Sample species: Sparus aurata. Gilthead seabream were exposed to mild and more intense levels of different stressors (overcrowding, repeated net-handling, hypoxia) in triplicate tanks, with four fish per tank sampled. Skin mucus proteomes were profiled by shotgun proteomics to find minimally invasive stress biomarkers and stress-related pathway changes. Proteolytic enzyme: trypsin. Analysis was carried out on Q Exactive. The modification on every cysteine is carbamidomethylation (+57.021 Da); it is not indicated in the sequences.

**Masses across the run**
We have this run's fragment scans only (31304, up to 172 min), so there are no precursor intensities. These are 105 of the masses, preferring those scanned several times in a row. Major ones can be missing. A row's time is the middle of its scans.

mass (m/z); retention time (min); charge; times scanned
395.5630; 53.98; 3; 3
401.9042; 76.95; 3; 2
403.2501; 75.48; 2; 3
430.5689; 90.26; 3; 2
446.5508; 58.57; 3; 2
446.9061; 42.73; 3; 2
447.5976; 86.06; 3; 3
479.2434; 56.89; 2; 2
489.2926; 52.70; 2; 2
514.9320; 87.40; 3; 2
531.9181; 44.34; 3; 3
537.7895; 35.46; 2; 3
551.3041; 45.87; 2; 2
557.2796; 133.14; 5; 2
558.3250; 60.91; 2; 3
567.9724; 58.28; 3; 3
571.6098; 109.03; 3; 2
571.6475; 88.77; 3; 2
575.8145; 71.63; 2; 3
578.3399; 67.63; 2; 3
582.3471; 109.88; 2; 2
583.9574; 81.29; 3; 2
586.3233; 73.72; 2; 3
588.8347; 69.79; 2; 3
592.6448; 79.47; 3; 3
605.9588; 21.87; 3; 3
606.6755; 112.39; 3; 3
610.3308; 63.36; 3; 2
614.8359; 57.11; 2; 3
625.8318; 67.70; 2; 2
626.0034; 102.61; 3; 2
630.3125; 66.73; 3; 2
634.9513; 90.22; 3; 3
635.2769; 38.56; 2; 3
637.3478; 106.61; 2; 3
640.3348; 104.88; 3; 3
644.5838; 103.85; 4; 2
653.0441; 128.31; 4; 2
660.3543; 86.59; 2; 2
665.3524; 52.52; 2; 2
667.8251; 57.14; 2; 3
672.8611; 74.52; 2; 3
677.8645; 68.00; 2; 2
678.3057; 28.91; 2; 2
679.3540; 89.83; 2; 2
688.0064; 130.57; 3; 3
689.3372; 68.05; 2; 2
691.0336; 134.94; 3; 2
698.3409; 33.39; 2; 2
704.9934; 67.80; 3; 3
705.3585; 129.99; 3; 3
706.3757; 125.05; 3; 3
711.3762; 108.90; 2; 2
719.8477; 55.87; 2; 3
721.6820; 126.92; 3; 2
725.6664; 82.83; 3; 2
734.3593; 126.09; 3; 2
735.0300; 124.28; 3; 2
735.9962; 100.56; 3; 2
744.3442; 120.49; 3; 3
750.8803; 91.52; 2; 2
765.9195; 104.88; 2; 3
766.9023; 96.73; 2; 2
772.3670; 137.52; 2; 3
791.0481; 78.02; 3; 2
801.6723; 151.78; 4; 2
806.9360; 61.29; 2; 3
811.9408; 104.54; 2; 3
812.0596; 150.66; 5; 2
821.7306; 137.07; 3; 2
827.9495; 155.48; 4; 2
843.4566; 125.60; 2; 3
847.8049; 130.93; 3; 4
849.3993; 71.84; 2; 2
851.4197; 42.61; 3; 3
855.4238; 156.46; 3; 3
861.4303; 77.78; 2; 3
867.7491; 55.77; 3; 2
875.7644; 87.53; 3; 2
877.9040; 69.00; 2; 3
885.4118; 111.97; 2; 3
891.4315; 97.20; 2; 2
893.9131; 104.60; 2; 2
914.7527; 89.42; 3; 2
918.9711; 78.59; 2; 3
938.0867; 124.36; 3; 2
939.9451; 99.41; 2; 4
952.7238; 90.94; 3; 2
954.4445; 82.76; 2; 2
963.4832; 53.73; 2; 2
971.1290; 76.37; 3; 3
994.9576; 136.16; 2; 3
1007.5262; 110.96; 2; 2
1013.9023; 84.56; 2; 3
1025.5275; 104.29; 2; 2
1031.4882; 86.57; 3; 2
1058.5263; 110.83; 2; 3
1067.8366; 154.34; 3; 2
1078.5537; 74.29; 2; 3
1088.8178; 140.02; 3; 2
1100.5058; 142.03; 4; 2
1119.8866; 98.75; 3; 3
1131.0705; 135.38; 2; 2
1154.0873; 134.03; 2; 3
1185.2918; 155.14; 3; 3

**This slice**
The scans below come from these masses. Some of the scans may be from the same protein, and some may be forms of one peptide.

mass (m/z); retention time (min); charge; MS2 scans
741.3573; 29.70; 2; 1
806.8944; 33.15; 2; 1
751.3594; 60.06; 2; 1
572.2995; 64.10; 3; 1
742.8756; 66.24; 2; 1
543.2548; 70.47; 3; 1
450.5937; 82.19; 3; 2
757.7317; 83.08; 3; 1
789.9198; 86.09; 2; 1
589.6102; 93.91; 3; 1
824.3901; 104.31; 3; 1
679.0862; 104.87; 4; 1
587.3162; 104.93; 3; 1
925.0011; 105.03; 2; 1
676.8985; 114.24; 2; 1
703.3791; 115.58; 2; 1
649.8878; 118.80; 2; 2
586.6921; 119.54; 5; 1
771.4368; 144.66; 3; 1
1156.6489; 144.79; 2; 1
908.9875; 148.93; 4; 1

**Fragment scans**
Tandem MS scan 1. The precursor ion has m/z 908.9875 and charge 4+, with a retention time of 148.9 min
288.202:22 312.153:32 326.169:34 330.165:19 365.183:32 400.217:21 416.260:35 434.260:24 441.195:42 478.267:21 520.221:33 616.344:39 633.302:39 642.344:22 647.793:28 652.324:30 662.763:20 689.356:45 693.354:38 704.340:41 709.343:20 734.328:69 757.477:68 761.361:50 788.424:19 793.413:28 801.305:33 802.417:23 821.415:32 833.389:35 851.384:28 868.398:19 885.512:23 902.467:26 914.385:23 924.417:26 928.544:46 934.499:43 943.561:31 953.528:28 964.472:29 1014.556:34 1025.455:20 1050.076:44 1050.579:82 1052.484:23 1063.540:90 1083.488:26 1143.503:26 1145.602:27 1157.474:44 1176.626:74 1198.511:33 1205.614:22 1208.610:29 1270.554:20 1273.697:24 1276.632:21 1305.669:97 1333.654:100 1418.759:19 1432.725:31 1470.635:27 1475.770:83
Peak identities: 312.153 -> b3-H2O; 330.165 -> b3; 434.260 -> y4; 757.477 -> y7; 943.561 -> y8; 1050.076 -> y19^2+; 1050.579 -> y19^2+ isotope; 1052.484 -> b10
Ranking:
1. ETVPEVDPNAQLLQPPPPINPLDTNWPLLTVSK | toss-up, 60%

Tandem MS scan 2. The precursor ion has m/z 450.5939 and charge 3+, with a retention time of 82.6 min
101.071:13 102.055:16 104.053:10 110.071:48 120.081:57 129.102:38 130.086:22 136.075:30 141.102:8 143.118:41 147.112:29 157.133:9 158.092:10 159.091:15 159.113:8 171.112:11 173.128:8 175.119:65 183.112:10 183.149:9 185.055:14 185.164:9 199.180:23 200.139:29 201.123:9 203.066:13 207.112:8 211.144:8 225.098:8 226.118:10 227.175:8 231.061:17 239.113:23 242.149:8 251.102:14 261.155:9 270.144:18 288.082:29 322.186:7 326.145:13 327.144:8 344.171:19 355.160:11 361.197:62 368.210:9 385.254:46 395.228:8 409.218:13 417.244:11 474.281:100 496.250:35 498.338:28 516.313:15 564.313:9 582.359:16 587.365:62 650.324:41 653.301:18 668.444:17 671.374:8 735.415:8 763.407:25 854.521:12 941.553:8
Peak identities: 110.071 -> imm. H; 143.118 -> a2; 158.092 -> y1-NH3; 159.091 -> imm. W; 171.112 -> b2; 173.128 -> VT-CO internal; 175.119 -> y1; 183.112 -> VT-H2O internal; 199.180 -> II-CO internal; 201.123 -> VT internal; 225.098 -> HS internal; 227.175 -> II internal; 239.113 -> TH internal; 326.145 -> THS internal; 344.171 -> y2-NH3; 361.197 -> y2; 409.218 -> b4; 474.281 -> y3; 496.250 -> b5; 587.365 -> y4; 650.324 -> b7; 735.415 -> a8; 763.407 -> b8; 854.521 -> y7; 941.553 -> y8
Ranking:
1. AVTHSPGIIIWR | near certain, 99%

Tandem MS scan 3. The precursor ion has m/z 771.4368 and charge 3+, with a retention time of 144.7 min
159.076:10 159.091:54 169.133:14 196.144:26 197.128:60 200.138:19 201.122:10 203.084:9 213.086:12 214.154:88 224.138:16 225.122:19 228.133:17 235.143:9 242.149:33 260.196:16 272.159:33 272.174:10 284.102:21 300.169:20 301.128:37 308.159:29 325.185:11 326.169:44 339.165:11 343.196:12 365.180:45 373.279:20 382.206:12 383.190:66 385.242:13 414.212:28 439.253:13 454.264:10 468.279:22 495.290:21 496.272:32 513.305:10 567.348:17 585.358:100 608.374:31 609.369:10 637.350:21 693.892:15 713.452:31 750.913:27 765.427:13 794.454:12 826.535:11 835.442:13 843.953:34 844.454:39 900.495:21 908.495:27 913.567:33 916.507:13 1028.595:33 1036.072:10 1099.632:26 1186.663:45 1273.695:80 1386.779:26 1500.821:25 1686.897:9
Peak identities: 159.076 -> TG internal; 159.091 -> imm. W; 200.138 -> NL-CO internal; 201.122 -> LS internal; 213.086 -> PD internal; 214.154 -> a2; 224.138 -> b2-H2O; 225.122 -> b2-NH3; 228.133 -> NL internal; 242.149 -> b2; 260.196 -> y2; 272.159 -> LTG internal; 272.174 -> LW-CO internal; 300.169 -> LW internal; 301.128 -> WN internal; 325.185 -> b3-H2O; 326.169 -> b3-NH3; 343.196 -> b3; 373.279 -> y3; 382.206 -> b4-H2O; 383.190 -> b4-NH3; 385.242 -> LTGL internal; 414.212 -> LWN internal; 439.253 -> PDLL internal; 454.264 -> LKPD internal; 495.290 -> b5-H2O; 496.272 -> b5-NH3; 513.305 -> b5; 567.348 -> y5-H2O; 585.358 -> y5; 608.374 -> b6-H2O; 637.350 -> y12^2+; 693.892 -> y13^2+; 713.452 -> y6; 750.913 -> y14^2+; 765.427 -> parent-H2O^3+; 794.454 -> b7-H2O; 826.535 -> y7; 835.442 -> y15-NH3^2+; 843.953 -> y15^2+; 844.454 -> y15^2+ isotope; 900.495 -> y16^2+; 908.495 -> b8-H2O; 913.567 -> y8; 1028.595 -> y9; 1036.072 -> y19^2+; 1099.632 -> y10; 1186.663 -> y11; 1273.695 -> y12; 1386.779 -> y13; 1500.821 -> y14; 1686.897 -> y15
Ranking:
1. QLTGLLWNLSSADSLKPDLLK | near certain, 99%

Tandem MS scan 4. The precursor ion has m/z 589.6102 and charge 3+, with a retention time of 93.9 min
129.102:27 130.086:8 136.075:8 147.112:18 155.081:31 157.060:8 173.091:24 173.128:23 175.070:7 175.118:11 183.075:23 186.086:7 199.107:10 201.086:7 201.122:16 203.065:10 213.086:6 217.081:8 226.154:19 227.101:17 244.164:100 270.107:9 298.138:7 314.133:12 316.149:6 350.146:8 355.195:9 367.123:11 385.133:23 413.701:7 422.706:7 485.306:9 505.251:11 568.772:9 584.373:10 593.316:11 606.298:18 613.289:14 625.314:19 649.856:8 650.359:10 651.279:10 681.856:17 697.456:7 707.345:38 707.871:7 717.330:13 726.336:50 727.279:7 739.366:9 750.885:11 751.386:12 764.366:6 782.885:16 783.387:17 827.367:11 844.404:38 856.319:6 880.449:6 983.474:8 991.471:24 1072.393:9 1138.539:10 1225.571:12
Peak identities: 173.128 -> a2; 175.118 -> y1; 201.122 -> b2; 298.138 -> b3-H2O; 314.133 -> PES internal; 316.149 -> b3; 413.701 -> y7-H2O^2+; 422.706 -> y7^2+; 505.251 -> y4; 606.298 -> y5; 613.289 -> y10^2+; 707.345 -> y6; 717.330 -> y12-H2O^2+; 726.336 -> y12^2+; 827.367 -> y14^2+; 844.404 -> y7; 991.471 -> y8; 1138.539 -> y9; 1225.571 -> y10
Ranking:
1. ISDPESFFHTTGCLR | near certain, 99%

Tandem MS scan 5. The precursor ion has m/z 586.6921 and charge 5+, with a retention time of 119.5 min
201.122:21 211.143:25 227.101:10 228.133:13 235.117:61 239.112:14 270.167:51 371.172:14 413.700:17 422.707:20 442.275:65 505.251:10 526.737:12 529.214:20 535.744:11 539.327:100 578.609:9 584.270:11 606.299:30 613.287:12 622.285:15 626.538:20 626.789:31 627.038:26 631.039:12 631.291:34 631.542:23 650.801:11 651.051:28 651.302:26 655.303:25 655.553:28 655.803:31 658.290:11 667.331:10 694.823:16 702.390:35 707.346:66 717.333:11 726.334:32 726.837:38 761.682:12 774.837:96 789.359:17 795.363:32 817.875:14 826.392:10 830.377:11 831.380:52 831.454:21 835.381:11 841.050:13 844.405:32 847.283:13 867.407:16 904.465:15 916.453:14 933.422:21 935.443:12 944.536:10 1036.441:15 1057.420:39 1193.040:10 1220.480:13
Compared with scan 4, this peptide measures about 1162.62 Da heavier. Shared peaks include scan 4's y4, y5, y6, y7, y7^2+, y10^2+ and y12^2+.
Peak identities: 413.700 -> y7-H2O^2+; 422.707 -> y7^2+; 505.251 -> y4; 606.299 -> y5; 613.287 -> y10^2+; 707.346 -> y6; 717.333 -> y12-H2O^2+; 726.334 -> y12^2+; 726.837 -> y12^2+ isotope; 761.682 -> y20^3+; 774.837 -> y13-H2O^2+; 795.363 -> y21^3+; 826.392 -> y7-H2O; 841.050 -> y22^3+; 844.405 -> y7
Ranking:
1. VVLPHTTGSDRISDPESFFHTTGCLR | very likely, 90%

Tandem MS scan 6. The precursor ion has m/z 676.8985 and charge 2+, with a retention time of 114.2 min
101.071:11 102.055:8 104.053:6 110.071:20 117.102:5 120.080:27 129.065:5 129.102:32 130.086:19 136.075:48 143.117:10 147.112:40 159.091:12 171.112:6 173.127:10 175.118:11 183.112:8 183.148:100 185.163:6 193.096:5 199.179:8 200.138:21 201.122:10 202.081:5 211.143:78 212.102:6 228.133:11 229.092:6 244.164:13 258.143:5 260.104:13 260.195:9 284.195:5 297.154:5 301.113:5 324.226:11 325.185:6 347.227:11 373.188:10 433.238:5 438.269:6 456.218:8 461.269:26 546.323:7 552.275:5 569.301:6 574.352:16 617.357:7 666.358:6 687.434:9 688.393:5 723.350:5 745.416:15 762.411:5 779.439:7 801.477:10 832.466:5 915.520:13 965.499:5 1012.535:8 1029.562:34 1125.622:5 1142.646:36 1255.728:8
Peak identities: 129.102 -> y1-H2O; 130.086 -> y1-NH3; 147.112 -> y1; 173.127 -> SL-CO internal; 183.112 -> SL-H2O internal; 183.148 -> a2; 200.138 -> LN-CO internal; 201.122 -> SL internal; 202.081 -> NS internal; 211.143 -> b2; 228.133 -> LN internal; 229.092 -> NN internal; 260.195 -> y2; 324.226 -> b3; 347.227 -> y3; 438.269 -> b4; 456.218 -> LNNN internal; 461.269 -> y4; 574.352 -> y5; 666.358 -> b6; 687.434 -> y6; 762.411 -> b7-NH3; 779.439 -> b7; 801.477 -> y7; 915.520 -> y8; 1012.535 -> y9-NH3; 1029.562 -> y9; 1125.622 -> y10-NH3; 1142.646 -> y10; 1255.728 -> y11
Ranking:
1. PLLNNNLINSLK | near certain, 99%

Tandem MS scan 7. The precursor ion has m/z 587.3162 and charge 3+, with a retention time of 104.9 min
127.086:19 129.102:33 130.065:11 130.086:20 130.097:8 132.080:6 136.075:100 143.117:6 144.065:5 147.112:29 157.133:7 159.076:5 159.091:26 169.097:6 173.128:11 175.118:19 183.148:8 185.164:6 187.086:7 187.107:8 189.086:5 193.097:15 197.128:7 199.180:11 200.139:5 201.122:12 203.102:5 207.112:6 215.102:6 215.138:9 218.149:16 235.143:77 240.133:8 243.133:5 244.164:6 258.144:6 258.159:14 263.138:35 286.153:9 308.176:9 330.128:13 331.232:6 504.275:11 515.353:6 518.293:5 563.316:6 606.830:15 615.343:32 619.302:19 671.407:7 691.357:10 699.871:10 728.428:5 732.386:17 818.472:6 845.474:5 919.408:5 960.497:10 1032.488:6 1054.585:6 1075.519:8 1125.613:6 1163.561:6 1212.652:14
Peak identities: 129.102 -> y1-H2O; 130.086 -> y1-NH3; 136.075 -> imm. Y; 147.112 -> y1; 159.076 -> SA internal; 159.091 -> imm. W; 189.086 -> TS internal; 200.139 -> y2-H2O; 201.122 -> y2-NH3; 218.149 -> y2; 235.143 -> a2; 258.159 -> VW-CO internal; 263.138 -> b2; 286.153 -> VW internal; 331.232 -> y3; 515.353 -> y5; 563.316 -> y11^2+; 606.830 -> y12^2+; 691.357 -> y13-NH3^2+; 699.871 -> y13^2+; 1054.585 -> y10; 1125.613 -> y11; 1212.652 -> y12
Ranking:
1. YVVWSADTSHVALLAK | near certain, 99%

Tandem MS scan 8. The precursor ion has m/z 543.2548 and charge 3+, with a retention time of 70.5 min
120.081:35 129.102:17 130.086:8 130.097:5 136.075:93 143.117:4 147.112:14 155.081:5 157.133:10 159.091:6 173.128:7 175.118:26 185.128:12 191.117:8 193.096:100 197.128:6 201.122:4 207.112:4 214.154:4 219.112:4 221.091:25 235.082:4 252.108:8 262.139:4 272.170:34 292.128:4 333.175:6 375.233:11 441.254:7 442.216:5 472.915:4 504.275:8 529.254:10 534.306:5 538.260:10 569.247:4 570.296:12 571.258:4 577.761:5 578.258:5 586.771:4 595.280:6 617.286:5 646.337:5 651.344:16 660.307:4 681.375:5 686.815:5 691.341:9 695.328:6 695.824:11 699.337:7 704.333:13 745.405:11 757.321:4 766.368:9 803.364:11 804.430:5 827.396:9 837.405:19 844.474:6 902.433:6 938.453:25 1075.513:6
Peak identities: 120.081 -> imm. F; 136.075 -> imm. Y; 173.128 -> TV-CO internal; 175.118 -> y1; 191.117 -> AF-CO internal; 193.096 -> a2; 201.122 -> TV internal; 219.112 -> AF internal; 221.091 -> b2; 252.108 -> NH internal; 292.128 -> b3; 375.233 -> y3; 504.275 -> y4; 529.254 -> y9-H2O^2+; 538.260 -> y9^2+; 586.771 -> y10-NH3^2+; 595.280 -> y10^2+; 651.344 -> y5; 660.307 -> y11-NH3^2+; 695.328 -> y12-H2O^2+; 695.824 -> y12-NH3^2+; 704.333 -> y12^2+; 766.368 -> y6; 837.405 -> y7; 938.453 -> y8; 1075.513 -> y9
Ranking:
1. GYAFNHTADFETVR | near certain, 99%

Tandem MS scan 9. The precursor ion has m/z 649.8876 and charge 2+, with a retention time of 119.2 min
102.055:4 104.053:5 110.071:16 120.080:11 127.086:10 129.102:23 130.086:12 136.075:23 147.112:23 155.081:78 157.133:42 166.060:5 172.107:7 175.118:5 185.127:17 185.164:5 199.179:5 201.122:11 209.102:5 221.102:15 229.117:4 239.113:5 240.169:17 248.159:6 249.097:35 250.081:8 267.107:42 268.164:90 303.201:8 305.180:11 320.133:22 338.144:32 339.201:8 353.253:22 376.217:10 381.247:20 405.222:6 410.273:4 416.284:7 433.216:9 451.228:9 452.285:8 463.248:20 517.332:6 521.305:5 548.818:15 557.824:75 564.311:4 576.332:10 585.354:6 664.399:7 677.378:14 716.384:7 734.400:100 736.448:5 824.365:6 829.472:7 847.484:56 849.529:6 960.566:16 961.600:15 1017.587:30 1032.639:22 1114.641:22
Peak identities: 127.086 -> PG-CO internal; 129.102 -> y1-H2O; 130.086 -> y1-NH3; 147.112 -> y1; 155.081 -> PG internal; 157.133 -> a2; 185.127 -> b2; 201.122 -> LS internal; 248.159 -> y2; 268.164 -> LPG internal; 305.180 -> y3; 339.201 -> b4; 376.217 -> y4; 381.247 -> LPGL internal; 452.285 -> b5; 463.248 -> y5; 548.818 -> y12-H2O^2+; 557.824 -> y12^2+; 576.332 -> y6; 677.378 -> y7; 716.384 -> y8-H2O; 734.400 -> y8; 829.472 -> y9-H2O; 847.484 -> y9; 960.566 -> y10; 1017.587 -> y11; 1114.641 -> y12
Ranking:
1. ALPGLLGTLSAGTK | near certain, 99%

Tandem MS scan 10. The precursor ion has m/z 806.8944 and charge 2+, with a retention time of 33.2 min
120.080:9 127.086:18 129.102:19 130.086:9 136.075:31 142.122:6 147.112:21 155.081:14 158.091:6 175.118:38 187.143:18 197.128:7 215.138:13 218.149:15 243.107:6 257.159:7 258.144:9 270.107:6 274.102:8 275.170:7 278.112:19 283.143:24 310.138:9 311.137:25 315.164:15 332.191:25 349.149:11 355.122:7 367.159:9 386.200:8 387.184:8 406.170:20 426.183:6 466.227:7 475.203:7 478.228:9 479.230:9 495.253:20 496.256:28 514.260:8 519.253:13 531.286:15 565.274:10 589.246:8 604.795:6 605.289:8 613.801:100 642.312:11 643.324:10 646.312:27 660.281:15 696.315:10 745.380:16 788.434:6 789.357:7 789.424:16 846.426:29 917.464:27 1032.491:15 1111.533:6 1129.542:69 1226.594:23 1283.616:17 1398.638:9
Peak identities: 127.086 -> GP-CO internal; 129.102 -> y1-H2O; 130.086 -> y1-NH3; 147.112 -> y1; 155.081 -> GP internal; 187.143 -> a2; 197.128 -> b2-H2O; 215.138 -> b2; 257.159 -> y2-H2O; 258.144 -> y2-NH3; 270.107 -> DGP internal; 274.102 -> TDG internal; 275.170 -> y2; 310.138 -> PPD internal; 367.159 -> DGPP internal; 386.200 -> y3-NH3; 387.184 -> b4; 466.227 -> b5-H2O; 514.260 -> y4-NH3; 531.286 -> y4; 565.274 -> y10^2+; 604.795 -> y11-H2O^2+; 605.289 -> y11-NH3^2+; 613.801 -> y11^2+; 642.312 -> y12^2+; 646.312 -> y5; 696.315 -> b7; 745.380 -> y6; 846.426 -> y7; 917.464 -> y8; 1032.491 -> y9; 1111.533 -> y10-H2O; 1129.542 -> y10; 1226.594 -> y11; 1283.616 -> y12; 1398.638 -> y13
Ranking:
1. LTDGPPDATVDQQQK | near certain, 99%

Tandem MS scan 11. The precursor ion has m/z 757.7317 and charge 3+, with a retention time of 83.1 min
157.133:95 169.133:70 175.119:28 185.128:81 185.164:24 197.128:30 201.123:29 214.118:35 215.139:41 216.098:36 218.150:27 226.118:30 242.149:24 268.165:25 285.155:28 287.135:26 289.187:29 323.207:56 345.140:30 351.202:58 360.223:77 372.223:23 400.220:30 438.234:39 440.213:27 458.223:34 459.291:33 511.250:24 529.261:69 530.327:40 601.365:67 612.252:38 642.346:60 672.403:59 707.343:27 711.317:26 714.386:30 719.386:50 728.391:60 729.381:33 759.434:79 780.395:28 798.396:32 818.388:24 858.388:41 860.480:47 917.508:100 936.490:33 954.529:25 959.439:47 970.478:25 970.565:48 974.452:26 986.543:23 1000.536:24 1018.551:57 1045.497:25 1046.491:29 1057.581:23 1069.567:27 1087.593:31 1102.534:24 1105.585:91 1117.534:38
Peak identities: 157.133 -> a2; 169.133 -> PV-CO internal; 185.128 -> b2; 197.128 -> PV internal; 201.123 -> y2-NH3; 214.118 -> AAA internal; 216.098 -> SGA internal; 218.150 -> y2; 242.149 -> AAV internal; 289.187 -> y3; 345.140 -> SGAE internal; 351.202 -> PGPV internal; 360.223 -> y4; 372.223 -> a5; 400.220 -> b5; 438.234 -> PGPVS internal; 459.291 -> y5; 511.250 -> b6-H2O; 529.261 -> b6; 530.327 -> y6; 601.365 -> y7; 642.346 -> b7; 672.403 -> y8; 719.386 -> y17-H2O^2+; 728.391 -> y17^2+; 729.381 -> b8; 759.434 -> y9; 798.396 -> b9-H2O; 860.480 -> y10; 917.508 -> y11; 936.490 -> y21^2+; 970.478 -> b11; 1018.551 -> y12; 1105.585 -> y13
Ranking:
1. ALSGAELSSPGPVSTGTSAAAVAAAK | near certain, 99%

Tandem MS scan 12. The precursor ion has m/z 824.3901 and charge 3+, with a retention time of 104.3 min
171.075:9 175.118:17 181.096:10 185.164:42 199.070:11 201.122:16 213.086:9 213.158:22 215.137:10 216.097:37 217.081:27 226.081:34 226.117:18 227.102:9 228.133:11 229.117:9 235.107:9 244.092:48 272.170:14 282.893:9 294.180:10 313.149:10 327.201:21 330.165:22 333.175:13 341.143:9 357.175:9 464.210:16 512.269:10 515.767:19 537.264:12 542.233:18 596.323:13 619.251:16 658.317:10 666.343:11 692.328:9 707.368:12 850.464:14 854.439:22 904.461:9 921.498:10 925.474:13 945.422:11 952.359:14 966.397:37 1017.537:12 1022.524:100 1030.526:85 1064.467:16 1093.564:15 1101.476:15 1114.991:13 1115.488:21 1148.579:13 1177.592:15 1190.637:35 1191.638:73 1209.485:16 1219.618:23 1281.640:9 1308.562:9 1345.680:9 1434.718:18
Peak identities: 216.097 -> GAS internal; 226.117 -> b3; 228.133 -> GLG internal; 244.092 -> GDA internal; 294.180 -> y2; 313.149 -> b4; 357.175 -> STAP internal; 537.264 -> y5; 707.368 -> y7; 854.439 -> y8; 925.474 -> y9; 945.422 -> b12; 1022.524 -> y10; 1093.564 -> y11; 1101.476 -> b14-H2O; 1177.592 -> y12-NH3; 1281.640 -> y13
Ranking:
1. PGASTGASAGTSSSASTAPAFGLGDAFK | very likely, 90%

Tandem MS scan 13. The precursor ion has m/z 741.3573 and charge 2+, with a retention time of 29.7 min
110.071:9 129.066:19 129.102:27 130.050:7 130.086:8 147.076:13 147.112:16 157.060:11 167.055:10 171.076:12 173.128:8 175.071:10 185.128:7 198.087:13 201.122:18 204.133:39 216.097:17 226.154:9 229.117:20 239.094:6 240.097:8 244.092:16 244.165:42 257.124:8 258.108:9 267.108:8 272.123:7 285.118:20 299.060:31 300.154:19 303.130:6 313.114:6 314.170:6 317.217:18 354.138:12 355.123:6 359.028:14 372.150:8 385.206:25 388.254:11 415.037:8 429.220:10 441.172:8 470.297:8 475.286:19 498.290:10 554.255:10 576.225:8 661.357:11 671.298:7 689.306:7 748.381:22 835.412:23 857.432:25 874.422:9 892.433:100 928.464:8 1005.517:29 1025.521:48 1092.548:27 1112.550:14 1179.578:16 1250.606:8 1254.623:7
Peak identities: 129.066 -> b2; 129.102 -> y1-H2O; 130.086 -> y1-NH3; 147.076 -> SS-CO internal; 147.112 -> y1; 157.060 -> SS-H2O internal; 173.128 -> SL-CO internal; 175.071 -> SS internal; 185.128 -> AI internal; 198.087 -> b3-H2O; 201.122 -> SL internal; 204.133 -> y2; 216.097 -> b3; 285.118 -> b4-H2O; 303.130 -> b4; 317.217 -> y3; 372.150 -> b5-H2O; 388.254 -> y4; 475.286 -> y5; 748.381 -> y8; 835.412 -> y9; 874.422 -> y10-H2O; 892.433 -> y10; 1005.517 -> y11; 1092.548 -> y12; 1179.578 -> y13
Ranking:
1. GASSSSLGSSGESAIGK | near certain, 99%

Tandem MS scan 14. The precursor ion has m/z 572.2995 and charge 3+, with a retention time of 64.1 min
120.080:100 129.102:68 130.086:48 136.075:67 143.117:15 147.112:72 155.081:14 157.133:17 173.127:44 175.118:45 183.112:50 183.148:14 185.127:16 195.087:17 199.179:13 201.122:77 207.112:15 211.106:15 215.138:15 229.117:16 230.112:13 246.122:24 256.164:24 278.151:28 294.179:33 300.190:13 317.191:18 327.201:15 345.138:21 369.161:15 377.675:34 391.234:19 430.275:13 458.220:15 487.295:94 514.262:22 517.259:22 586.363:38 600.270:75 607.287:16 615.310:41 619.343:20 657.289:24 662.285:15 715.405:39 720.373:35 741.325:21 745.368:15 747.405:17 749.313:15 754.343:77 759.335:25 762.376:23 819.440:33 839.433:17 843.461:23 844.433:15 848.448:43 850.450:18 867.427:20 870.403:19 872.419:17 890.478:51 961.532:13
Peak identities: 136.075 -> imm. Y; 143.117 -> a2; 175.118 -> y1; 256.164 -> LAA internal; 317.191 -> y3; 430.275 -> y4; 458.220 -> SLQE internal; 487.295 -> y5; 586.363 -> y6; 715.405 -> y7; 720.373 -> y13-H2O^2+; 741.325 -> b7-H2O; 759.335 -> b7; 762.376 -> b15-NH3^2+; 843.461 -> y8; 872.419 -> b8
Ranking:
1. VASHYNSLQEVGLAAR | near certain, 99%
Another precursor seems to contribute: AERENPGLTQDIIMK/3 at m/z 572.30, with 147.112 -> y1; 278.151 -> y2; 391.234 -> y3; 600.270 -> b5; 619.343 -> y5; 747.405 -> y6; 754.343 -> b7; 848.448 -> y7; 867.427 -> b8; 961.532 -> y8

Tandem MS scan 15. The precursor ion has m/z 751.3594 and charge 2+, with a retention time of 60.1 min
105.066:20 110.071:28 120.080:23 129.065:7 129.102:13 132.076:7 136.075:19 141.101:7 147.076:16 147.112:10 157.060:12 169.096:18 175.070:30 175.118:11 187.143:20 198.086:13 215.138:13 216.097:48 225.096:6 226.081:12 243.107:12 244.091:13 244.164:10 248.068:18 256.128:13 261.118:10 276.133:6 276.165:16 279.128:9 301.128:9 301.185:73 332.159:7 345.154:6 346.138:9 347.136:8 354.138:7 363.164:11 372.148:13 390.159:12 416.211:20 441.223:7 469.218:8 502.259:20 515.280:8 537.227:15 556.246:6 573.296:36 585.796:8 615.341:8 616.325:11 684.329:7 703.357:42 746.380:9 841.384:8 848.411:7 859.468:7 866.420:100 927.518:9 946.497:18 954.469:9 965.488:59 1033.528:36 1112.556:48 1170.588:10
Peak identities: 120.080 -> imm. F; 129.102 -> y1-H2O; 136.075 -> imm. Y; 147.076 -> a2; 147.112 -> y1; 157.060 -> b2-H2O; 175.070 -> b2; 198.086 -> SQ-H2O internal; 216.097 -> SQ internal; 244.091 -> b3-H2O; 244.164 -> y2; 276.133 -> QF internal; 301.185 -> y3; 345.154 -> SQF-H2O internal; 363.164 -> SQF internal; 372.148 -> b4-H2O; 390.159 -> b4; 416.211 -> y4; 515.280 -> y5; 537.227 -> b5; 616.325 -> y6; 703.357 -> y7; 848.411 -> y8-H2O; 866.420 -> y8; 965.488 -> y9; 1112.556 -> y10
Ranking:
1. SSSQFVYSTVDGPK | near certain, 99%

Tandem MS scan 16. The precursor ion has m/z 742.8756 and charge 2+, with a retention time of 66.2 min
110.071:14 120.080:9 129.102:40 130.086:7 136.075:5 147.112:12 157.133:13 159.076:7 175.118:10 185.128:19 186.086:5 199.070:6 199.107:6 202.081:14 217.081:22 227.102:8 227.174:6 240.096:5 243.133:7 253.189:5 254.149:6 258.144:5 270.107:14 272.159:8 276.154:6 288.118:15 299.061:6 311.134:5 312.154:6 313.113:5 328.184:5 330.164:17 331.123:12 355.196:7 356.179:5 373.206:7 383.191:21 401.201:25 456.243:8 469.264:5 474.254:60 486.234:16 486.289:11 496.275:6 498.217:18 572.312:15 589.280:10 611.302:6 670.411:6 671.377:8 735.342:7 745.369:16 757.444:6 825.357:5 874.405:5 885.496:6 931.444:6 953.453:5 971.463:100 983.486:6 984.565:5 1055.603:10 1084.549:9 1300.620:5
Peak identities: 129.102 -> y1-H2O; 130.086 -> y1-NH3; 147.112 -> y1; 157.133 -> a2; 159.076 -> AS internal; 185.128 -> b2; 199.070 -> SE-H2O internal; 199.107 -> PT internal; 217.081 -> SE internal; 227.102 -> PE internal; 243.133 -> EL internal; 254.149 -> b3-H2O; 258.144 -> y2-H2O; 270.107 -> ASE-H2O internal; 272.159 -> b3; 276.154 -> y2; 288.118 -> ASE internal; 312.154 -> VDP internal; 330.164 -> SEL internal; 373.206 -> a4; 383.191 -> b4-H2O; 401.201 -> b4; 456.243 -> y4-H2O; 474.254 -> y4; 486.234 -> y9^2+; 496.275 -> b5-H2O; 498.217 -> PEGVD internal; 589.280 -> y5; 745.369 -> y7; 874.405 -> y8; 953.453 -> y9-H2O; 971.463 -> y9; 1084.549 -> y10; 1300.620 -> y12
Ranking:
1. LASELPEGVDPTEK | near certain, 99%

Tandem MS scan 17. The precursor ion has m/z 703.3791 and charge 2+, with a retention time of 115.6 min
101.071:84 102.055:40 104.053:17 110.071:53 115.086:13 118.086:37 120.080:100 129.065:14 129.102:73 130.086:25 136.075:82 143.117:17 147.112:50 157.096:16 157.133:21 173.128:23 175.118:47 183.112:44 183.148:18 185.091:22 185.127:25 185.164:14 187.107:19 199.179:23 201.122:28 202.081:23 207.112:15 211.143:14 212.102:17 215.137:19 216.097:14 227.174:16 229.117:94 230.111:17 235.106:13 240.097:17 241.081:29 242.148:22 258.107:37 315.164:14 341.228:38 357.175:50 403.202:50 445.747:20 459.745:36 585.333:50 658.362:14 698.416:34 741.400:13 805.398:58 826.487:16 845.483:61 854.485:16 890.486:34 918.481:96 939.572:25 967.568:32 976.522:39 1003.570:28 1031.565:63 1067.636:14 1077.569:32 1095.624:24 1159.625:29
Peak identities: 101.071 -> imm. Q; 102.055 -> imm. E; 104.053 -> imm. M; 120.080 -> imm. F; 173.128 -> a2; 175.118 -> y1; 183.112 -> b2-H2O; 201.122 -> b2; 585.333 -> y5; 698.416 -> y6; 845.483 -> y7; 976.522 -> y8; 1077.569 -> y9
Ranking:
1. LSQTMFLPLAER | near certain, 99%

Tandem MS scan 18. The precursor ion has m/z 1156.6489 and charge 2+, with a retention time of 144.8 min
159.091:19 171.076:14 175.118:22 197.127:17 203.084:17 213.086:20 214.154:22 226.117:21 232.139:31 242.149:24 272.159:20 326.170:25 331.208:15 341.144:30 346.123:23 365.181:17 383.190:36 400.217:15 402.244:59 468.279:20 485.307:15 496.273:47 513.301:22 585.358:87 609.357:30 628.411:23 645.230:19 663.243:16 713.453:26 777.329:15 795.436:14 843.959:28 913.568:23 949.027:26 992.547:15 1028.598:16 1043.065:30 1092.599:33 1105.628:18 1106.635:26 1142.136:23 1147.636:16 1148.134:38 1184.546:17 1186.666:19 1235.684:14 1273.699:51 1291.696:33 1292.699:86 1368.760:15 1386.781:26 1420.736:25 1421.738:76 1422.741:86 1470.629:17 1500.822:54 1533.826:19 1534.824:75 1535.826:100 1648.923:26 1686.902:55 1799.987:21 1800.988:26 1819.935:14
Same neutral mass as scan 3, in a different charge state and at about the same time. The peaks in common include scan 3's y8, y9, y11, y12, y13, y14, y15 and y15^2+.
Peak identities: 159.091 -> imm. W; 214.154 -> a2; 242.149 -> b2; 272.159 -> LTG internal; 326.170 -> b3-NH3; 383.190 -> b4-NH3; 400.217 -> b4; 485.307 -> a5; 496.273 -> b5-NH3; 513.301 -> b5; 585.358 -> y5; 609.357 -> b6-NH3; 713.453 -> y6; 795.436 -> b7-NH3; 843.959 -> y15^2+; 913.568 -> y8; 1028.598 -> y9; 1147.636 -> parent-H2O^2+; 1148.134 -> parent-NH3^2+; 1186.666 -> y11; 1273.699 -> y12; 1368.760 -> y13-H2O; 1386.781 -> y13; 1500.822 -> y14; 1686.902 -> y15; 1799.987 -> y16; 1800.988 -> y16 isotope
Ranking:
1. QLTGLLWNLSSADSLKPDLLK | near certain, 99%

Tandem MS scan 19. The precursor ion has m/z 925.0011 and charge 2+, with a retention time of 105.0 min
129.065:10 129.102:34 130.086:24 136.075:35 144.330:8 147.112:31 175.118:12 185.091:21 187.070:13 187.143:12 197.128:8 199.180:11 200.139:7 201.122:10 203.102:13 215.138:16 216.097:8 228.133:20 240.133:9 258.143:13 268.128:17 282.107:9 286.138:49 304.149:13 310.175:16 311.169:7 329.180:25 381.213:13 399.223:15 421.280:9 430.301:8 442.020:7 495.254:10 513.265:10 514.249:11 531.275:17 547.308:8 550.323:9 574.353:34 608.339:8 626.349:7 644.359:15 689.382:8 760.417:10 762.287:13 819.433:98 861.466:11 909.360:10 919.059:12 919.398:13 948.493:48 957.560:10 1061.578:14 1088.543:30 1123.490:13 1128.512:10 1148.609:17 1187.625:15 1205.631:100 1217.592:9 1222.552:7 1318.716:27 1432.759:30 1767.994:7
Peak identities: 129.102 -> y1-H2O; 130.086 -> y1-NH3; 147.112 -> y1; 185.091 -> b2-H2O; 187.070 -> AD internal; 187.143 -> TL-CO internal; 197.128 -> TL-H2O internal; 200.139 -> LN-CO internal; 201.122 -> SI internal; 203.102 -> b2; 215.138 -> TL internal; 216.097 -> GSA internal; 228.133 -> LN internal; 240.133 -> IGS-H2O internal; 258.143 -> IGS internal; 286.138 -> b3-H2O; 304.149 -> b3; 311.169 -> TLN-H2O internal; 329.180 -> TLN internal; 399.223 -> b4-H2O; 430.301 -> y4; 513.265 -> b5-H2O; 514.249 -> b5-NH3; 531.275 -> b5; 574.353 -> y6; 626.349 -> b6-H2O; 644.359 -> b6; 689.382 -> y7; 760.417 -> y8; 861.466 -> y9; 948.493 -> y10; 1061.578 -> y11; 1148.609 -> y12; 1187.625 -> y13-H2O; 1205.631 -> y13; 1318.716 -> y14; 1432.759 -> y15
Ranking:
1. TTTLNIGSISTADGSALVK | near certain, 99%

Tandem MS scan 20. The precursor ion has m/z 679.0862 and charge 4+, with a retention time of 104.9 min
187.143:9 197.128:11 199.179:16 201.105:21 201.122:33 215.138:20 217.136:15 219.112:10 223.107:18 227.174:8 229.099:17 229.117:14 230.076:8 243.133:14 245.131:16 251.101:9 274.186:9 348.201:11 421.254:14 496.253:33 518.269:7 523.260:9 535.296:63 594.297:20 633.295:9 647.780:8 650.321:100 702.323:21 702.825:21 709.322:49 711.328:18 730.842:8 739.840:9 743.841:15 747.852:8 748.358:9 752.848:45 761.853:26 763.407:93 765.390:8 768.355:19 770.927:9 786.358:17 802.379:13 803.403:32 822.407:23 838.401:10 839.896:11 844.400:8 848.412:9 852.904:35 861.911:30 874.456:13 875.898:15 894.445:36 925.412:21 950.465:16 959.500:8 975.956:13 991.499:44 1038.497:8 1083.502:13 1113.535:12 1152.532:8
Peak identities: 201.105 -> PM-CO internal; 201.122 -> b2; 217.136 -> MI-CO internal; 229.099 -> PM internal; 229.117 -> ID internal; 230.076 -> DN internal; 245.131 -> MI internal; 274.186 -> y2; 348.201 -> PLH internal; 421.254 -> y3; 496.253 -> y8^2+; 518.269 -> y4-NH3; 535.296 -> y4; 633.295 -> y5-NH3; 650.321 -> y5; 763.407 -> y6; 768.355 -> y19^3+; 802.379 -> b14-H2O^2+; 838.401 -> y21^3+; 852.904 -> b15-H2O^2+; 861.911 -> b15^2+; 894.445 -> y7; 975.956 -> b17^2+; 991.499 -> y8; 1083.502 -> y18^2+
Ranking:
1. SIPLHNETQRPCTSTPMIDNFVR | very likely, 90%

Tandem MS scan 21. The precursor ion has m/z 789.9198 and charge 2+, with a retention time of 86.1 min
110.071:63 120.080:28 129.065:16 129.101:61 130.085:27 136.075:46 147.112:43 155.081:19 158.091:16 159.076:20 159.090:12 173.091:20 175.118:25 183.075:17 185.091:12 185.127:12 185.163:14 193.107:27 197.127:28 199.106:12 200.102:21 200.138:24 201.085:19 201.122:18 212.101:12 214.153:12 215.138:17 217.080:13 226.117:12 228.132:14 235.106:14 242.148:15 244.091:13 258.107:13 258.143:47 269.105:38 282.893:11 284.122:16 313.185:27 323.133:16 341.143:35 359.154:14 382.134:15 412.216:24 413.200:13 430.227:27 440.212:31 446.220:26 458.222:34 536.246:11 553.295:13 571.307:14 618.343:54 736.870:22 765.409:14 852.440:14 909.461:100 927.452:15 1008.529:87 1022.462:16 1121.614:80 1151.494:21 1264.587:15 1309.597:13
Peak identities: 120.080 -> imm. F; 129.101 -> y1-H2O; 130.085 -> y1-NH3; 147.112 -> y1; 159.076 -> TG internal; 173.091 -> a2; 183.075 -> b2-H2O; 199.106 -> PT internal; 201.085 -> b2; 235.106 -> SF internal; 258.143 -> TGV internal; 284.122 -> b3-H2O; 341.143 -> b4-H2O; 359.154 -> b4; 430.227 -> a5; 440.212 -> b5-H2O; 458.222 -> b5; 553.295 -> b6-H2O; 571.307 -> b6; 618.343 -> y6; 765.409 -> y7; 852.440 -> y8; 909.461 -> y9; 1008.529 -> y10; 1121.614 -> y11
Ranking:
1. EATGVIVGSFPTSSVK | near certain, 99%

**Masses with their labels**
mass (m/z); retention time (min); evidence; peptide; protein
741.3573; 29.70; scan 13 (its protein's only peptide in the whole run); GASSSSLGSSGESAIGK; PAN2 (rests on one peptide)
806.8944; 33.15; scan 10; LTDGPPDATVDQQQK; AVIL
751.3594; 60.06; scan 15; SSSQFVYSTVDGPK; PKP1
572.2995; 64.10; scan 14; VASHYNSLQEVGLAAR; RNMT
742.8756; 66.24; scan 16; LASELPEGVDPTEK; AVIL
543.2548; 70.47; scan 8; GYAFNHTADFETVR; Zgc:101810 (A0A671VKG1)
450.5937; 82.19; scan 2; AVTHSPGIIIWR; AVIL
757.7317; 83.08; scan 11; ALSGAELSSPGPVSTGTSAAAVAAAK; USP10
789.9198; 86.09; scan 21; EATGVIVGSFPTSSVK; PDCD11
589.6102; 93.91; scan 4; ISDPESFFHTTGCLR; PKP1
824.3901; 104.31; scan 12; PGASTGASAGTSSSASTAPAFGLGDAFK; ptdss1b
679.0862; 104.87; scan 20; SIPLHNETQRPCTSTPMIDNFVR; USP10
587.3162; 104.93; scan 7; YVVWSADTSHVALLAK; COPA
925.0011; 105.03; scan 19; TTTLNIGSISTADGSALVK; EXOSC8
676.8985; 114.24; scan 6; PLLNNNLINSLK; PKP1
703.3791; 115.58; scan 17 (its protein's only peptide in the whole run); LSQTMFLPLAER; NAA25 (rests on one peptide)
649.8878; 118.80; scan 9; ALPGLLGTLSAGTK; PKP1
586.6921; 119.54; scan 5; VVLPHTTGSDRISDPESFFHTTGCLR; PKP1
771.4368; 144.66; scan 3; QLTGLLWNLSSADSLKPDLLK; PKP1
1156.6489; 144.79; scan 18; QLTGLLWNLSSADSLKPDLLK; PKP1
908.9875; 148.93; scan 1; ETVPEVDPNAQLLQPPPPINPLDTNWPLLTVSK (uncertain); COPA, if the peptide is right

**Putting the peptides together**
- Scans 2, 10 and 16: 3 peptides of Advillin (AVIL, A0A671YD41). These scans cover residues 9-20, 231-245 and 771-784 of its 822 residues.
- Scans 3, 4, 5, 6, 9, 15 and 18: 6 peptides of Plakophilin 1b (PKP1, A0A671YUV4). These scans cover residues 233-246, 378-398, 408-433, 643-656 and 685-696 of its 754 residues.
- Scans 11 and 20: 2 peptides of Ubiquitin carboxyl-terminal hydrolase (USP10, A0A671XR58). These scans cover residues 209-234 and 514-536 of its 869 residues.